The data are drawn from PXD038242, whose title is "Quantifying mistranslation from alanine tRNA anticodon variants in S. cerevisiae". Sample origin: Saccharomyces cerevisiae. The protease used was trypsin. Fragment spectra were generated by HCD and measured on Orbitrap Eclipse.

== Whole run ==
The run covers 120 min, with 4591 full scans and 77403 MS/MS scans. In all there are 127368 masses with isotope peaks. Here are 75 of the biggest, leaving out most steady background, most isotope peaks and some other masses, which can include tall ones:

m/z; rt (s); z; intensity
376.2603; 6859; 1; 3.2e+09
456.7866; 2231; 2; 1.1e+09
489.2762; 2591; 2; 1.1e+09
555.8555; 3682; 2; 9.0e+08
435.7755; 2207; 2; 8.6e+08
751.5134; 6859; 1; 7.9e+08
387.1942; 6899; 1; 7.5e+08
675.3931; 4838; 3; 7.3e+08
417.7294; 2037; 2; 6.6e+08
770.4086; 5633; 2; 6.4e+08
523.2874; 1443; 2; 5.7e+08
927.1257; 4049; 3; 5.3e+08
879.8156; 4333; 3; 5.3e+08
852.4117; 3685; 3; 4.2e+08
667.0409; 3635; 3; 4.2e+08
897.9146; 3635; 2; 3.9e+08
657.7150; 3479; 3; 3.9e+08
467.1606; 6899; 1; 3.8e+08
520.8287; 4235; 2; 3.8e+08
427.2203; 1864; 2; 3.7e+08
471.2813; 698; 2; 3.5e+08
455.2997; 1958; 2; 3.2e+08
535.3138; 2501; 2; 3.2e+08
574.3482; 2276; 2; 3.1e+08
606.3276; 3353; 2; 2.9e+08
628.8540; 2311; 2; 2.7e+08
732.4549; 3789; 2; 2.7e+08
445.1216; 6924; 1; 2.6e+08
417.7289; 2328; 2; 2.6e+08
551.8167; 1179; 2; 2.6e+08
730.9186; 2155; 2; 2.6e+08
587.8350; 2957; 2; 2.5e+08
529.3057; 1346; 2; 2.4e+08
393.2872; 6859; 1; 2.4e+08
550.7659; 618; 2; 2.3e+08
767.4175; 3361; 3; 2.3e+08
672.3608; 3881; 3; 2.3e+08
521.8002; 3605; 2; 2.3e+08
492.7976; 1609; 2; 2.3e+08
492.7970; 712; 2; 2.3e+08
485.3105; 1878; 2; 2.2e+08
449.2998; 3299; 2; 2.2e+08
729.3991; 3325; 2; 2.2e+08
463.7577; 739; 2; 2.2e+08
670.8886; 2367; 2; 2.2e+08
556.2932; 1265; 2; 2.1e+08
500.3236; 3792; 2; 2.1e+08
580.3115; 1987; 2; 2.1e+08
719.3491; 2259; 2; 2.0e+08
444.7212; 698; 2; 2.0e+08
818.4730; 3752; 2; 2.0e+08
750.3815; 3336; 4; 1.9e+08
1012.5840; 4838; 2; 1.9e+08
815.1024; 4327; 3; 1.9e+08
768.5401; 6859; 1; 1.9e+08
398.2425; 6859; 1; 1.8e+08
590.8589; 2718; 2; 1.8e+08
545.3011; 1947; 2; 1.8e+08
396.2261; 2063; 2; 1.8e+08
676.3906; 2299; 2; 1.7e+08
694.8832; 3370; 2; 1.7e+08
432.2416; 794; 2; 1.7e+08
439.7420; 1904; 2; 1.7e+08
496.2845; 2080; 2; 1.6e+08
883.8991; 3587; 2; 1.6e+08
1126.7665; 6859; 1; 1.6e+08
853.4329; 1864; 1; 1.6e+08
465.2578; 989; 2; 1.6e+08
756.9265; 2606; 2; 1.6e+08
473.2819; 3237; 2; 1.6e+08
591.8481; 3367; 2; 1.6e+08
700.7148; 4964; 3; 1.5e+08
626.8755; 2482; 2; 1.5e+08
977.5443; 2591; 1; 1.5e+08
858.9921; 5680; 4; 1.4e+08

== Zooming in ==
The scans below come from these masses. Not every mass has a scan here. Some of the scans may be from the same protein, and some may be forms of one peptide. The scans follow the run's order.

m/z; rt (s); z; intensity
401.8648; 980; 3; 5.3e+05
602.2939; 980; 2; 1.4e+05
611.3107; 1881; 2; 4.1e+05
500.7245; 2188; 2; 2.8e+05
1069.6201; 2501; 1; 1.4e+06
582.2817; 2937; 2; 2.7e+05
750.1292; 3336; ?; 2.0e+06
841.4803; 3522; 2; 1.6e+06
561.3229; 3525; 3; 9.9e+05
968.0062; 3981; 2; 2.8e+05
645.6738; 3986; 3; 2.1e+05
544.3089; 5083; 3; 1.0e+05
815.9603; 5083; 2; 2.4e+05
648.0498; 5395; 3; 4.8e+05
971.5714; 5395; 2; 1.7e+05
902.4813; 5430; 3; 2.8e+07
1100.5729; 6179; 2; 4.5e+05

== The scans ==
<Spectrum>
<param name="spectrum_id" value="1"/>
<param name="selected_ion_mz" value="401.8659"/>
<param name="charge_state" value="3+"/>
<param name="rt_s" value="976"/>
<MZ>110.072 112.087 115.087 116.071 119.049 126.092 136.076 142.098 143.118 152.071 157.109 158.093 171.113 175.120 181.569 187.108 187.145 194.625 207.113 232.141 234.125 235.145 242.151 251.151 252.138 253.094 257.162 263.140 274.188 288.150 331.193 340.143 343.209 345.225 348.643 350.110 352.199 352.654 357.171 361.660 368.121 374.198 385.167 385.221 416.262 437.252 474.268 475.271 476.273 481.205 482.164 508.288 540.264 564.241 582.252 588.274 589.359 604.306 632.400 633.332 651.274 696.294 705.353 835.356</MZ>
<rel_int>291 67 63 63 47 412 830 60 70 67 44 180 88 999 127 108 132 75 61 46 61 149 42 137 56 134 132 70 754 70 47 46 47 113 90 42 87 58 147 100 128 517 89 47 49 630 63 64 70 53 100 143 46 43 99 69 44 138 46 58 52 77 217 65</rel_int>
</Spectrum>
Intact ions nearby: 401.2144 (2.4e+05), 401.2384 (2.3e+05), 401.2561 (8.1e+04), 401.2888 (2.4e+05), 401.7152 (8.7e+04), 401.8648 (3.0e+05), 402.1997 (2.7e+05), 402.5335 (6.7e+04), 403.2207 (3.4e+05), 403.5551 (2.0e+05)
Assignments:
ion	m/z
y1	175.120
immonium Y	136.076
y2	274.188
y3	437.252
immonium H	110.072
y1-NH3	158.093
int. YV-CO	235.145
y4	508.288
int. LH	251.151
int. HD	253.094
a2	187.145
y2-NH3	257.162
int. HDD	368.121
int. HDDN	482.164
b5	582.252
b3	352.199
b6	696.294
int. YV	263.140
immonium R-NH3	112.087
y7-NH3	835.356
int. LHDD	481.205
y1-H2O	157.109
b5-H2O	564.241
Possible identities:
#1 TLHDDNAYVR	firm, 99%
Protein: AP-1 complex subunit beta-1 (APL2, P36000)

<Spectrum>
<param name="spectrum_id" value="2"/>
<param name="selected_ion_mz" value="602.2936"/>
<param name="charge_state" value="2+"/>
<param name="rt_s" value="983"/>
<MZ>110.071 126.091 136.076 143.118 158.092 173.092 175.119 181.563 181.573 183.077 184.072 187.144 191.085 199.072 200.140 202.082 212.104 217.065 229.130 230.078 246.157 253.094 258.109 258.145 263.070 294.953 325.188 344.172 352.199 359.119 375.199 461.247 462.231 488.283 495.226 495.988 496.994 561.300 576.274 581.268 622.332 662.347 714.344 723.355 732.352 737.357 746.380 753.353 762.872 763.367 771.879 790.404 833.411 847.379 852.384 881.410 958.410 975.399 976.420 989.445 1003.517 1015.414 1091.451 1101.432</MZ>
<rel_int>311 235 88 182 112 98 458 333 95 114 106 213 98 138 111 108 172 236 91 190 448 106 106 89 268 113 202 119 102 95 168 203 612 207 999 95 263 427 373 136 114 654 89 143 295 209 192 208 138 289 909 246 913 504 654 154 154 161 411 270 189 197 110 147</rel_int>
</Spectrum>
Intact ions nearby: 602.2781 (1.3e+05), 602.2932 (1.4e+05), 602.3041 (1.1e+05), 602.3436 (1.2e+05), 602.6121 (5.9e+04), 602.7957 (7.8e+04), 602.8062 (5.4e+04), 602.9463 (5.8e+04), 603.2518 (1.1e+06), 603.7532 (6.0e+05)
Assignments:
ion	m/z
y8 2+	495.226
y7	852.384
y1	175.119
immonium H	110.071
y8	989.445
a2	187.144
y6	737.357
y5	622.332
y1-NH3	158.092
b3	352.199
immonium Y	136.076
Possible identities:
#1 TLHDDNAYVR	firm, 99%
Protein: AP-1 complex subunit beta-1 (APL2, P36000)
Probable co-eluting peptide: NDEDEDLEAR, charge 2, m/z 603.25; its peaks: b2 230.078, y2 246.157, b3 359.119, y3 375.199, y4 488.283, y6 732.352, y7 847.379, y8 976.420, y9 1091.451

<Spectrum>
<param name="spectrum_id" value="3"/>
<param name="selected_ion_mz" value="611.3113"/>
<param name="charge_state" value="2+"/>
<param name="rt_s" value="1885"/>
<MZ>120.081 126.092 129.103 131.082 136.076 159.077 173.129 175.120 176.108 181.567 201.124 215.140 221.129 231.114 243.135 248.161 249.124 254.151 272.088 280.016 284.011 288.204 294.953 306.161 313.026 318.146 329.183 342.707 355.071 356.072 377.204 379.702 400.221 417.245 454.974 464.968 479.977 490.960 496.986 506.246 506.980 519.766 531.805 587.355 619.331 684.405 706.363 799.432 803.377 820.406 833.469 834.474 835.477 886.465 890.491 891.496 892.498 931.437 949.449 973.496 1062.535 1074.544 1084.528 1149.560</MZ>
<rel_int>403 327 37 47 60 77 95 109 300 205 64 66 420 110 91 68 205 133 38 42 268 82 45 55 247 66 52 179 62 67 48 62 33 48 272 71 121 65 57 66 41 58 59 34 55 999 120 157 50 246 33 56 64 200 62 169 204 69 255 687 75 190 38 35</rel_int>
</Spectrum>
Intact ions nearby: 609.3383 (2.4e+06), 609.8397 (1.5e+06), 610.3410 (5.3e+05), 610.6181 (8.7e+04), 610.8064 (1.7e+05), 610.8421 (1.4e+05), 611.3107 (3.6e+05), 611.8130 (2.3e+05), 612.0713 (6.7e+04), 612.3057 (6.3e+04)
Assignments:
ion	m/z
y5	684.405
y8	973.496
a2	221.129
immonium F	120.081
immonium K(ac)-NH3	126.092
b2	249.124
y7	886.465
y9	1074.544
y5 2+	342.707
y6	799.432
b2-H2O	231.114
y1	175.120
int. EL	243.135
y2	288.204
int. EL-CO	215.140
b3-H2O	318.146
y3	417.245
y4	587.355
y6 2+	400.221
Possible identities:
#1 FTSSDPK(ac)ELR	firm, 99%
Protein: Origin recognition complex subunit 6 (ORC6, P38826)

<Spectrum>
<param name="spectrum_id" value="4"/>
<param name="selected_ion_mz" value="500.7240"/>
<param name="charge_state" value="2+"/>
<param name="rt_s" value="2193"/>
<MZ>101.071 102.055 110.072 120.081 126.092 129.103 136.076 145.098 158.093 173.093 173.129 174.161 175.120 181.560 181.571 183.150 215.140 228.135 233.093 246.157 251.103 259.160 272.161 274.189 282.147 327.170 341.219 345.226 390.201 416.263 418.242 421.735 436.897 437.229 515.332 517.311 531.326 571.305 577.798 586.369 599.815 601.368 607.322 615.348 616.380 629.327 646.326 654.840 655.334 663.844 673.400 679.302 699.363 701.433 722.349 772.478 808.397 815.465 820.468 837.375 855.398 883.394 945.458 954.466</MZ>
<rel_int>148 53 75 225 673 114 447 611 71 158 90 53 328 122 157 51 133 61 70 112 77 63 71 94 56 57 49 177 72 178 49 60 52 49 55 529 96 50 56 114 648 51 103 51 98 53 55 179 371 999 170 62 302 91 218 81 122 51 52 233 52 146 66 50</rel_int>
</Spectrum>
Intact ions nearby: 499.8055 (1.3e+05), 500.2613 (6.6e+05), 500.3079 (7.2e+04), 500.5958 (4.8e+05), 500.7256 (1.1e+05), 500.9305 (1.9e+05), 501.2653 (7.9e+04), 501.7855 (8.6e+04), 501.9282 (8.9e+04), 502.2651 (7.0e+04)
Assignments:
ion	m/z
immonium Y	136.076
y1	175.120
y7	837.375
immonium F	120.081
y6	722.349
y3	345.226
y5	607.322
a2	251.103
y1-NH3	158.093
Possible identities:
#1 YDDFDGIR	firm, 99%
Protein: Origin recognition complex subunit 6 (ORC6, P38826)

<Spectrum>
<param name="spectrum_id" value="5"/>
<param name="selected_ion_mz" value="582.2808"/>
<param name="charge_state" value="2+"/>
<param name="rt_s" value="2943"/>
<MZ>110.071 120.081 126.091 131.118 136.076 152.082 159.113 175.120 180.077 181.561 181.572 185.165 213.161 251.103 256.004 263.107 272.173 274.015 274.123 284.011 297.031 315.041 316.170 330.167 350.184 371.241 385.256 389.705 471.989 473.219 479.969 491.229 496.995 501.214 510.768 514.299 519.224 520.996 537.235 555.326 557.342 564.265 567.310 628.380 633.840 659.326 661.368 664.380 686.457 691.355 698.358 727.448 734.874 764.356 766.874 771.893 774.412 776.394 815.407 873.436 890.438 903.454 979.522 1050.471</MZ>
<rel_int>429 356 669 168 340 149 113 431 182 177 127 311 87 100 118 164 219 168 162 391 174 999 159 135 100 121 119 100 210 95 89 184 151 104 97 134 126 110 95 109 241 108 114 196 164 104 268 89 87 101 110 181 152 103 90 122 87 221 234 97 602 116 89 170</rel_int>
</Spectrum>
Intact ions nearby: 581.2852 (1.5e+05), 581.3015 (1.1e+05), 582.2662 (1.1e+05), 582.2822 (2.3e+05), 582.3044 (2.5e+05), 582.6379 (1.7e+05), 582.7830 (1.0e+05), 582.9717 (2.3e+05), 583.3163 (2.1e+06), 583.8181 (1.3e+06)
Assignments:
ion	m/z
y7	890.438
y1	175.120
immonium F	120.081
y5	661.368
y6	776.394
y2	272.173
y8	1050.471
b2	274.123
y4	514.299
y3	385.256
Possible identities:
#1 LC(cam)NDFELPR	firm, 99%
Protein: Origin recognition complex subunit 6 (ORC6, P38826)

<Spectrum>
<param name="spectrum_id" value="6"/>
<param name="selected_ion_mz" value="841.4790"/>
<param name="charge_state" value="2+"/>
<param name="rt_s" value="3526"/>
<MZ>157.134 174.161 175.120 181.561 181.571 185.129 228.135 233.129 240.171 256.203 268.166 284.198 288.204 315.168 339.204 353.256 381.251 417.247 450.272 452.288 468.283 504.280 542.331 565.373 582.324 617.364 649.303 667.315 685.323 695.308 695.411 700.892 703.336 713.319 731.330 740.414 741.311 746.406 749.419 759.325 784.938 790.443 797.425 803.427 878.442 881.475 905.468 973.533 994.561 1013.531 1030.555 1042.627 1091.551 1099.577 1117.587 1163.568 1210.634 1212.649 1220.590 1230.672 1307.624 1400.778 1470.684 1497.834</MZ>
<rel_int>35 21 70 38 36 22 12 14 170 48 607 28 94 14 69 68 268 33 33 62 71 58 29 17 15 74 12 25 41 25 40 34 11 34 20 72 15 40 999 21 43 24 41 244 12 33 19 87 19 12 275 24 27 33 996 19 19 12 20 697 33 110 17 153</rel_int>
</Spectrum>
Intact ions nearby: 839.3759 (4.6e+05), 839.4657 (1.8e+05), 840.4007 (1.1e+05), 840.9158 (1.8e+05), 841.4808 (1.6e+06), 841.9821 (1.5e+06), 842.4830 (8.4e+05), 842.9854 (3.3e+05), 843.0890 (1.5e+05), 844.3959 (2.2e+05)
Assignments:
ion	m/z
y13 2+	749.419
y10	1117.587
y11	1230.672
int. PK(ac)	268.166
y9	1030.555
int. PK(ac)I	381.251
y7	803.427
int. PK(ac)-CO	240.171
y13	1497.834
y12	1400.778
y2	288.204
y8	973.533
y5	617.364
y13-H2O 2+	740.414
int. PK(ac)IS	468.283
y1	175.120
int. APK(ac)	339.204
b4	452.288
y4	504.280
int. K(ac)I-CO	256.203
y14 2+	784.938
y6	746.406
int. PK(ac)ISGK(ac)	695.411
a2	157.134
y12 2+	700.892
y3	417.247
y10-H2O	1099.577
int. K(ac)I	284.198
b2	185.129
b5	565.373
int. SGK(ac)	315.168
int. GK(ac)	228.135
y9-NH3	1013.531
Possible identities:
#1 IAPK(ac)ISGK(ac)GELSELR	good, 90%
Protein: AP-1 complex subunit beta-1 (APL2, P36000)

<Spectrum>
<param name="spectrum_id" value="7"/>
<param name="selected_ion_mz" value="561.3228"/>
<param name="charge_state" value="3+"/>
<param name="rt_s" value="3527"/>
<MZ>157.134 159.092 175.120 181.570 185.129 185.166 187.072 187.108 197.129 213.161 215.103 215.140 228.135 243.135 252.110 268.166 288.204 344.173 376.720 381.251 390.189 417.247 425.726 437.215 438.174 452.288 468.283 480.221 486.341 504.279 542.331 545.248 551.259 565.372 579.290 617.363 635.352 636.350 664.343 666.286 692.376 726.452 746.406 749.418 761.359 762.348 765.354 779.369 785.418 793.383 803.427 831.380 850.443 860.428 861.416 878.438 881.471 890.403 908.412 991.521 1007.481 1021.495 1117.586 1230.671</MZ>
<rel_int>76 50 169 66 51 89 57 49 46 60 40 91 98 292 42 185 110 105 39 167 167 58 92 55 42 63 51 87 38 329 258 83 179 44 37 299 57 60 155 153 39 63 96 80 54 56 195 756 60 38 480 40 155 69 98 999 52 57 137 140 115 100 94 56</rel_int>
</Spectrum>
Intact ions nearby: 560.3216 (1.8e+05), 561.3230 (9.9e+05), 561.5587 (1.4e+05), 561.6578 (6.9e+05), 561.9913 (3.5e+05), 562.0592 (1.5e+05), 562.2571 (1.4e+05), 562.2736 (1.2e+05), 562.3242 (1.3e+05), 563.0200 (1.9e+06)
The same neutral mass as scan 6, in a different charge state and at about the same time. Recurring here: that scan's y3, y4, y5, y6, y7, y10, y11 and y13 2+.
Assignments:
ion	m/z
y7	803.427
y4	504.279
y5	617.363
y1	175.120
int. PK(ac)I	381.251
y2	288.204
y6	746.406
y10	1117.586
y13 2+	749.418
a2	157.134
b4	452.288
y7-H2O	785.418
y3	417.247
y11	1230.671
int. PK(ac)IS	468.283
b2	185.129
b5	565.372
y12-NH3 2+	692.376
Possible identities:
#1 IAPK(ac)ISGK(ac)GELSELR	good, 90%
Protein: AP-1 complex subunit beta-1 (APL2, P36000)

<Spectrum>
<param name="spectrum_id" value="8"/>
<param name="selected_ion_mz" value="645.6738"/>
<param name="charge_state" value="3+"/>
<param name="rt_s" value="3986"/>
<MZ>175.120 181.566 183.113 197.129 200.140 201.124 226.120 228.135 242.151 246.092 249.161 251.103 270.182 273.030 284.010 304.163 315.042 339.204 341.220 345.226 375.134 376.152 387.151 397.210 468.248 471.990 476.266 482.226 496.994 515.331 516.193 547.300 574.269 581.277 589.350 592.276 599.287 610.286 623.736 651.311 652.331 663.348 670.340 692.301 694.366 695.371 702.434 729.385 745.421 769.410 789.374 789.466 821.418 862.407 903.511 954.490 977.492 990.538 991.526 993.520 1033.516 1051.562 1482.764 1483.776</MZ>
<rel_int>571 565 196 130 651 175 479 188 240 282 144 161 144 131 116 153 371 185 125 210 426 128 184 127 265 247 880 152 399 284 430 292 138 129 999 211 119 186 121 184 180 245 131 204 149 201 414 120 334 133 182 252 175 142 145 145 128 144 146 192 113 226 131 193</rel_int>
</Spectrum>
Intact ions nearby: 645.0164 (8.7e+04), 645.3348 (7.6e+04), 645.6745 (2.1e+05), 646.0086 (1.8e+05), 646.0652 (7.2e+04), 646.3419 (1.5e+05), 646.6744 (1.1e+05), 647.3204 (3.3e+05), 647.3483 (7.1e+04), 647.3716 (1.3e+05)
Assignments:
ion	m/z
y4	589.350
y3	476.266
a2	200.140
y1	175.120
y5	702.434
int. PQIE	468.248
y6	789.466
y2	345.226
b6	695.371
y12 13C	1483.776
b2	228.135
int. LPQ	339.204
y7	903.511
y8	990.538
y12	1482.764
Possible identities:
#1 NLPQIEYSSNSLIMK(ac)R	firm, 99%
Protein: AP-1 complex subunit beta-1 (APL2, P36000)

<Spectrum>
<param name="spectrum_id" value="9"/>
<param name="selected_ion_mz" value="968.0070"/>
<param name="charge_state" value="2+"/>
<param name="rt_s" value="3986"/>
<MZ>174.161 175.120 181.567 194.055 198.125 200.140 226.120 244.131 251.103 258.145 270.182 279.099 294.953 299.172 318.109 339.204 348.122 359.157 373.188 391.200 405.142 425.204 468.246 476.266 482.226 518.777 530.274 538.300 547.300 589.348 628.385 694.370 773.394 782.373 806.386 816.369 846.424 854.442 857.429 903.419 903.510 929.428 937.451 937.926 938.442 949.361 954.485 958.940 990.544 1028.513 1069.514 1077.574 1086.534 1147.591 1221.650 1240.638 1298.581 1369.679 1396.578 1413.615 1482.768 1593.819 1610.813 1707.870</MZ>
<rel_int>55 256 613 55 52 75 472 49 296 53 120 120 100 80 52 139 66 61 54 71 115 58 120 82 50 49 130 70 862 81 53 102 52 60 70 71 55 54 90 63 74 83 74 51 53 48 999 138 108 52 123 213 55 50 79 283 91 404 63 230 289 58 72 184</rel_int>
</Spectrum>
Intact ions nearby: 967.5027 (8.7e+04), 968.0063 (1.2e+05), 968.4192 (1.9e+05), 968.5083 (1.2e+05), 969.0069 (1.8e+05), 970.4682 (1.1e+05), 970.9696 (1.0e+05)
The same neutral mass as scan 8, in a different charge state and at about the same time. Shared peaks include that scan's y1, y3, y4, y7, y8 and y12.
Assignments:
ion	m/z
y11	1369.679
y12	1482.768
y10	1240.638
y1	175.120
y9	1077.574
y14	1707.870
int. LPQ	339.204
int. PQIE	468.246
y8	990.544
y3	476.266
y4	589.348
a2	200.140
y7	903.510
y13	1610.813
y14 2+	854.442
Possible identities:
#1 NLPQIEYSSNSLIMK(ac)R	firm, 99%
Protein: AP-1 complex subunit beta-1 (APL2, P36000)
Probable co-eluting peptide: DYSGVDNDDPYFPQFR, charge 2, m/z 967.92; its peaks: b2 279.099, y4 547.300, y5 694.370, y6 857.429, y7 954.485, y8 1069.514, y10 1298.581, y11 1413.615

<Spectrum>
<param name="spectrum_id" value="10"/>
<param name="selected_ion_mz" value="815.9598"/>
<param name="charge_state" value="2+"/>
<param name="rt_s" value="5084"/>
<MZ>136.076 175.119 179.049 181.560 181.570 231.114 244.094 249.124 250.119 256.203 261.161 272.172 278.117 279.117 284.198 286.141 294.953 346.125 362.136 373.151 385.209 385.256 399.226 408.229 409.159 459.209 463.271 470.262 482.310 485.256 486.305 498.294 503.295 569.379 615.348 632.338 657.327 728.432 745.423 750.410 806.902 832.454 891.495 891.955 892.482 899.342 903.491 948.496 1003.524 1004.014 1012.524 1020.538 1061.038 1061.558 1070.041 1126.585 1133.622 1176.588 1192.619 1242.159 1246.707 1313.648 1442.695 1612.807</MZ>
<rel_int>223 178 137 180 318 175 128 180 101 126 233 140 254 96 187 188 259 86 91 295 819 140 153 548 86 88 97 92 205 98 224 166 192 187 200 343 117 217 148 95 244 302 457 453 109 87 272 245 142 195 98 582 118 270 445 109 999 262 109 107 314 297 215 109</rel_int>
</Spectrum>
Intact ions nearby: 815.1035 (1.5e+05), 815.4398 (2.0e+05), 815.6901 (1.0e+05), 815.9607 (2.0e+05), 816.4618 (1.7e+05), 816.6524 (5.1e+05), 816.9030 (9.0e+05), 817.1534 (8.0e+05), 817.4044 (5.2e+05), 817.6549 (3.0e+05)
Assignments:
ion	m/z
y9	1133.622
b3	385.209
y8	1020.538
y7	891.495
y10	1246.707
b7	903.491
y4	486.305
immonium Y	136.076
y6	728.432
y5	615.348
y1	175.119
b4	498.294
int. DK(ac)I	399.226
y3	385.256
Possible identities:
#1 VDK(ac)ILEYIETPLR	good, 90%
#2 (ac)-VDKILEYIETPLR	speculative, 10%
The fragments leave the site open.
Protein: AP-1 complex subunit beta-1 (APL2, P36000)

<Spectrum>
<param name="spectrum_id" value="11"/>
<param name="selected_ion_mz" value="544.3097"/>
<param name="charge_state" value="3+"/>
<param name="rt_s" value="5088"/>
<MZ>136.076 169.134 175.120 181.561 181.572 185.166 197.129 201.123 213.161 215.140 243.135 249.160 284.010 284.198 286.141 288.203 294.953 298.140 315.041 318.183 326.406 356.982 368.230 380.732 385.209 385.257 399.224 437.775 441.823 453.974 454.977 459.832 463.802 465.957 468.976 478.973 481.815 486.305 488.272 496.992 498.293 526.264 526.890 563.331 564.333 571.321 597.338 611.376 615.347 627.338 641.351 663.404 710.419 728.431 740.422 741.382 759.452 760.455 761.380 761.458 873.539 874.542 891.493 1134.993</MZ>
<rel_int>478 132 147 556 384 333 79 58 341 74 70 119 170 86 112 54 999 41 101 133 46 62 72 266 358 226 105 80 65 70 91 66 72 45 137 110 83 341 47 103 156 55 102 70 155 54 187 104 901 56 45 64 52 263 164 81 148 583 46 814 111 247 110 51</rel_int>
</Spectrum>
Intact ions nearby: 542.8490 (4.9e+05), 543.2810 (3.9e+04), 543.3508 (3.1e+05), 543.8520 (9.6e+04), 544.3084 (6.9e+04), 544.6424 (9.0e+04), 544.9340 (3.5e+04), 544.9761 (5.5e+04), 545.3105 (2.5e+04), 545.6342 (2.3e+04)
The same neutral mass as scan 10, at another charge and at about the same time. Shared peaks include scan 10's b3, b4, y1, y3, y4, y5, y6 and y7.
Assignments:
ion	m/z
y5	615.347
immonium Y	136.076
b3	385.209
y4	486.305
y6	728.431
y3	385.257
y5-H2O	597.338
b6	740.422
b4	498.293
y1	175.120
y7	891.493
int. DK(ac)I	399.224
b5	611.376
y3-NH3	368.230
y2	288.203
y6-H2O	710.419
Possible identities:
#1 VDK(ac)ILEYIETPLR	good, 85%
#2 (ac)-VDKILEYIETPLR	speculative, 10%
The fragments leave the site open.
Protein: AP-1 complex subunit beta-1 (APL2, P36000)

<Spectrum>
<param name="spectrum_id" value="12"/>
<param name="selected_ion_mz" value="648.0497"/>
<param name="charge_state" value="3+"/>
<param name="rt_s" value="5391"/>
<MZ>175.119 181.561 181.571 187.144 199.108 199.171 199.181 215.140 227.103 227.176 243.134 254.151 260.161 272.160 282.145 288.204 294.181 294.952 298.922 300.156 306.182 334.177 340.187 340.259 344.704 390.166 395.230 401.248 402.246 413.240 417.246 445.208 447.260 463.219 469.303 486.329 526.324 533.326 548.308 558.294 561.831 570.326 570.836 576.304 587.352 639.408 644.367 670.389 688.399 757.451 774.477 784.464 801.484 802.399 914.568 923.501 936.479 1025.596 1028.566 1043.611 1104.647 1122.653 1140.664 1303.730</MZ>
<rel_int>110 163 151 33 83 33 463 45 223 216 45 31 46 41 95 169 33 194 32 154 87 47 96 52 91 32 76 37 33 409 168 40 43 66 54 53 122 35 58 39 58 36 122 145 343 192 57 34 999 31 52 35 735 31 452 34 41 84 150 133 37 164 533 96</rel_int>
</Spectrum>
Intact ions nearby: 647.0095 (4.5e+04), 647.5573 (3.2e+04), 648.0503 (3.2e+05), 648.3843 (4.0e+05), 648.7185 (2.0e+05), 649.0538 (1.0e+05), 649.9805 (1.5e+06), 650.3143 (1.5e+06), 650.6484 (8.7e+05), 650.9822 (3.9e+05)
Assignments:
ion	m/z
y5	688.399
y6	801.484
y9	1140.664
a2	199.181
y7	914.568
int. LEK(ac)	413.240
y4	587.352
int. PE	227.103
b2	227.176
b5	639.408
y2	288.204
y3	417.246
y9-H2O	1122.653
int. EK(ac)	300.156
b8	1028.566
int. LEK(ac)Y	576.304
y8	1043.611
y9 2+	570.836
int. ILEK(ac)	526.324
y1	175.119
int. PEL	340.187
y10	1303.730
int. EK(ac)-H2O	282.145
y5 2+	344.704
int. K(ac)Y-CO	306.182
y8-H2O	1025.596
int. PE-CO	199.108
int. LEK(ac)-H2O	395.230
int. EK(ac)Y	463.219
y9-H2O 2+	561.831
b4	469.303
b3	340.259
int. K(ac)Y	334.177
int. LT	215.140
int. LE	243.134
int. TK(ac)	272.160
int. EK(ac)Y-H2O	445.208
y6 2+	401.248
y4-NH3	570.326
b6-H2O	784.464
y5-H2O	670.389
int. LT-CO	187.144
y4 2+	294.181
int. YPE	390.166
int. TK(ac)-H2O	254.151
Possible identities:
#1 IILEK(ac)YPELLTK(ac)ELR	good, 90%
Protein: AP-1 complex subunit beta-1 (APL2, P36000)

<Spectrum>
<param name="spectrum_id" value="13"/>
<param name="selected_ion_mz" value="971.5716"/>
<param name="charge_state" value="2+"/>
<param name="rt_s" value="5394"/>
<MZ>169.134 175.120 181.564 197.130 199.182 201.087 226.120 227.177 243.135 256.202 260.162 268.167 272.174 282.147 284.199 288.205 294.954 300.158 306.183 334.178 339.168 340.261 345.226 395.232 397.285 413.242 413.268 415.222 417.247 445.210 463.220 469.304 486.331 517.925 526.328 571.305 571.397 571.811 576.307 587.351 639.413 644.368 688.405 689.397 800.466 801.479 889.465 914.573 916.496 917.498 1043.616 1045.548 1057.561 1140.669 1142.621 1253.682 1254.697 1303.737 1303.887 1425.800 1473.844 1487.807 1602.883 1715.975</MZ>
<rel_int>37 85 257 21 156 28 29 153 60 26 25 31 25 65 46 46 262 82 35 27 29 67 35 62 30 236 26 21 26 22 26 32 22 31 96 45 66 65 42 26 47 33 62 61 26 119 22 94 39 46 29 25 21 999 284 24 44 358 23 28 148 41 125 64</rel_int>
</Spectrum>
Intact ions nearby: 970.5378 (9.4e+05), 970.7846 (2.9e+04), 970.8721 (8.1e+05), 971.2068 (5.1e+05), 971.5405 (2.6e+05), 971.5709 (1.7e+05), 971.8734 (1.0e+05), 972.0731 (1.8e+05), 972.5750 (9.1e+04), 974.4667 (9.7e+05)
The same neutral mass as scan 12, in a different charge state and at about the same time. The peaks in common include scan 12's y2, y3, y4, y5, y7, y8, y9 and y10.
Assignments:
ion	m/z
y9	1140.669
y10	1303.737
int. LEK(ac)	413.242
a2	199.182
b2	227.177
y11	1473.844
y12	1602.883
int. ILEK(ac)	526.328
y7	914.573
y1	175.120
int. EK(ac)	300.158
b3	340.261
int. EK(ac)-H2O	282.147
y13	1715.975
int. LEK(ac)-H2O	395.232
y5	688.405
int. LE	243.135
b5	639.413
y2	288.205
int. LEK(ac)Y	576.307
int. K(ac)Y-CO	306.183
b4	469.304
y8	1043.616
int. K(ac)Y	334.178
y3	417.247
y4	587.351
int. EK(ac)Y	463.220
int. EK(ac)Y-H2O	445.210
Possible identities:
#1 IILEK(ac)YPELLTK(ac)ELR	good, 90%
Protein: AP-1 complex subunit beta-1 (APL2, P36000)

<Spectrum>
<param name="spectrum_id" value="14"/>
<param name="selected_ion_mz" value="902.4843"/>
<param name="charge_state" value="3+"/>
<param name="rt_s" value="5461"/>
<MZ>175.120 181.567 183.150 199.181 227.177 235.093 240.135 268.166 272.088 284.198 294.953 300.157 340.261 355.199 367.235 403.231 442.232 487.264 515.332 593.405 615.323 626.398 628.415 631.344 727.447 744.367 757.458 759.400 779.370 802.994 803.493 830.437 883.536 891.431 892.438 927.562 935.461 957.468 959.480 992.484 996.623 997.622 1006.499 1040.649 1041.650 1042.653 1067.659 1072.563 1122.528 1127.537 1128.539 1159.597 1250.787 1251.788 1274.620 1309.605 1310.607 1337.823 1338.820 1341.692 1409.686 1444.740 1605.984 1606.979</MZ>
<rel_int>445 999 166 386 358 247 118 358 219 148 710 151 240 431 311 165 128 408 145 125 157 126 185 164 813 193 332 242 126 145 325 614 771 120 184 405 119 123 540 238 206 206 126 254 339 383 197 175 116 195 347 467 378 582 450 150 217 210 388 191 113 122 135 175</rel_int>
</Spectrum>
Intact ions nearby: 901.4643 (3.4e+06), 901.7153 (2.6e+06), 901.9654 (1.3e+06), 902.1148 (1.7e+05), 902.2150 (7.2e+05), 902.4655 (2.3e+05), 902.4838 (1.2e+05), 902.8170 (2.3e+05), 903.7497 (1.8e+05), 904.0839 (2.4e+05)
Assignments:
ion	m/z
y7	830.437
y8	959.480
y10	1159.597
y11	1274.620
y1	175.120
a2	199.181
b2	227.177
y6	759.400
b3	340.261
y9	1072.563
y3	403.231
y5	631.344
int. ILG	284.198
int. LEAQ	442.232
b6-H2O	593.405
y12	1444.740
Possible identities:
#1 IIILGTLSEYSAK(ac)DSLEAQDIIDR	firm, 99%
Protein: AP-1 complex subunit beta-1 (APL2, P36000)

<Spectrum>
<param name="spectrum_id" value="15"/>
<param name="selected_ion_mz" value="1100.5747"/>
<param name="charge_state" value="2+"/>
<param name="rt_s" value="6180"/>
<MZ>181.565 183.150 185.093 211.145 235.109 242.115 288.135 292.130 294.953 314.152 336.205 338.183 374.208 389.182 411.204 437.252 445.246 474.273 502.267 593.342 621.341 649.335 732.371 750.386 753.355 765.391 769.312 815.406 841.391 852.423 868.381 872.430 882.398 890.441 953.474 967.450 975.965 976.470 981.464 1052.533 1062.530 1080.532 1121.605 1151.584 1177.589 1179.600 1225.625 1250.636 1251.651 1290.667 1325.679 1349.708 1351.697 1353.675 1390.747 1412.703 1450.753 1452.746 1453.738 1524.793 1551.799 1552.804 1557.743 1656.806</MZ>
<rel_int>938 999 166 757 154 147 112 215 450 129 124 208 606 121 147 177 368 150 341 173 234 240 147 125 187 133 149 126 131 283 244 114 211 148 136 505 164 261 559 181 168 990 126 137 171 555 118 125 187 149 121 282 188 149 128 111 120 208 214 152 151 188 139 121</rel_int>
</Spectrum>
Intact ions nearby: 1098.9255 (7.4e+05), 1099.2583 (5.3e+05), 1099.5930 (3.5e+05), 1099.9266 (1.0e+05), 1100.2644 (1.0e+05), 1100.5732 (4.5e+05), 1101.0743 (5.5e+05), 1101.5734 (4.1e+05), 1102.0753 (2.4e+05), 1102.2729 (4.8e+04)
Assignments: none
Possible identities: unassigned

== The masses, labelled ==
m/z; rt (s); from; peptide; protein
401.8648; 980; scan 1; TLHDDNAYVR; APL2
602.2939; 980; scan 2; TLHDDNAYVR; APL2
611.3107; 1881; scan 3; FTSSDPK(ac)ELR; ORC6
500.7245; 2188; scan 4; YDDFDGIR; ORC6
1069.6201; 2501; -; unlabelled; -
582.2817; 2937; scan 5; LC(cam)NDFELPR; ORC6
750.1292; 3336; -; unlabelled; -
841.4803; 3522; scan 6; IAPK(ac)ISGK(ac)GELSELR; APL2
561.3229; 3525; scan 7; IAPK(ac)ISGK(ac)GELSELR; APL2
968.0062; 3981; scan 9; NLPQIEYSSNSLIMK(ac)R; APL2
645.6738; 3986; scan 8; NLPQIEYSSNSLIMK(ac)R; APL2
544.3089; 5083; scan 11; VDK(ac)ILEYIETPLR (site uncertain); APL2
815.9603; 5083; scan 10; VDK(ac)ILEYIETPLR (site uncertain); APL2
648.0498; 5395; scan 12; IILEK(ac)YPELLTK(ac)ELR; APL2
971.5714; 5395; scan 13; IILEK(ac)YPELLTK(ac)ELR; APL2
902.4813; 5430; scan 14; IIILGTLSEYSAK(ac)DSLEAQDIIDR; APL2
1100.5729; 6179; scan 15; unlabelled; -

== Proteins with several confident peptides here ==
- Scans 1, 2, 6, 7, 8, 9, 10, 11, 12, 13 and 14: 6 peptides of AP-1 complex subunit beta-1 (APL2, P36000). These scans cover residues 18-32, 128-140, 142-151, 234-257, 280-295 and 320-334 of its 726 residues.
- Scans 3, 4 and 5: 3 peptides of Origin recognition complex subunit 6 (ORC6, P38826). These scans cover residues 131-140, 288-296 and 386-393 of its 435 residues.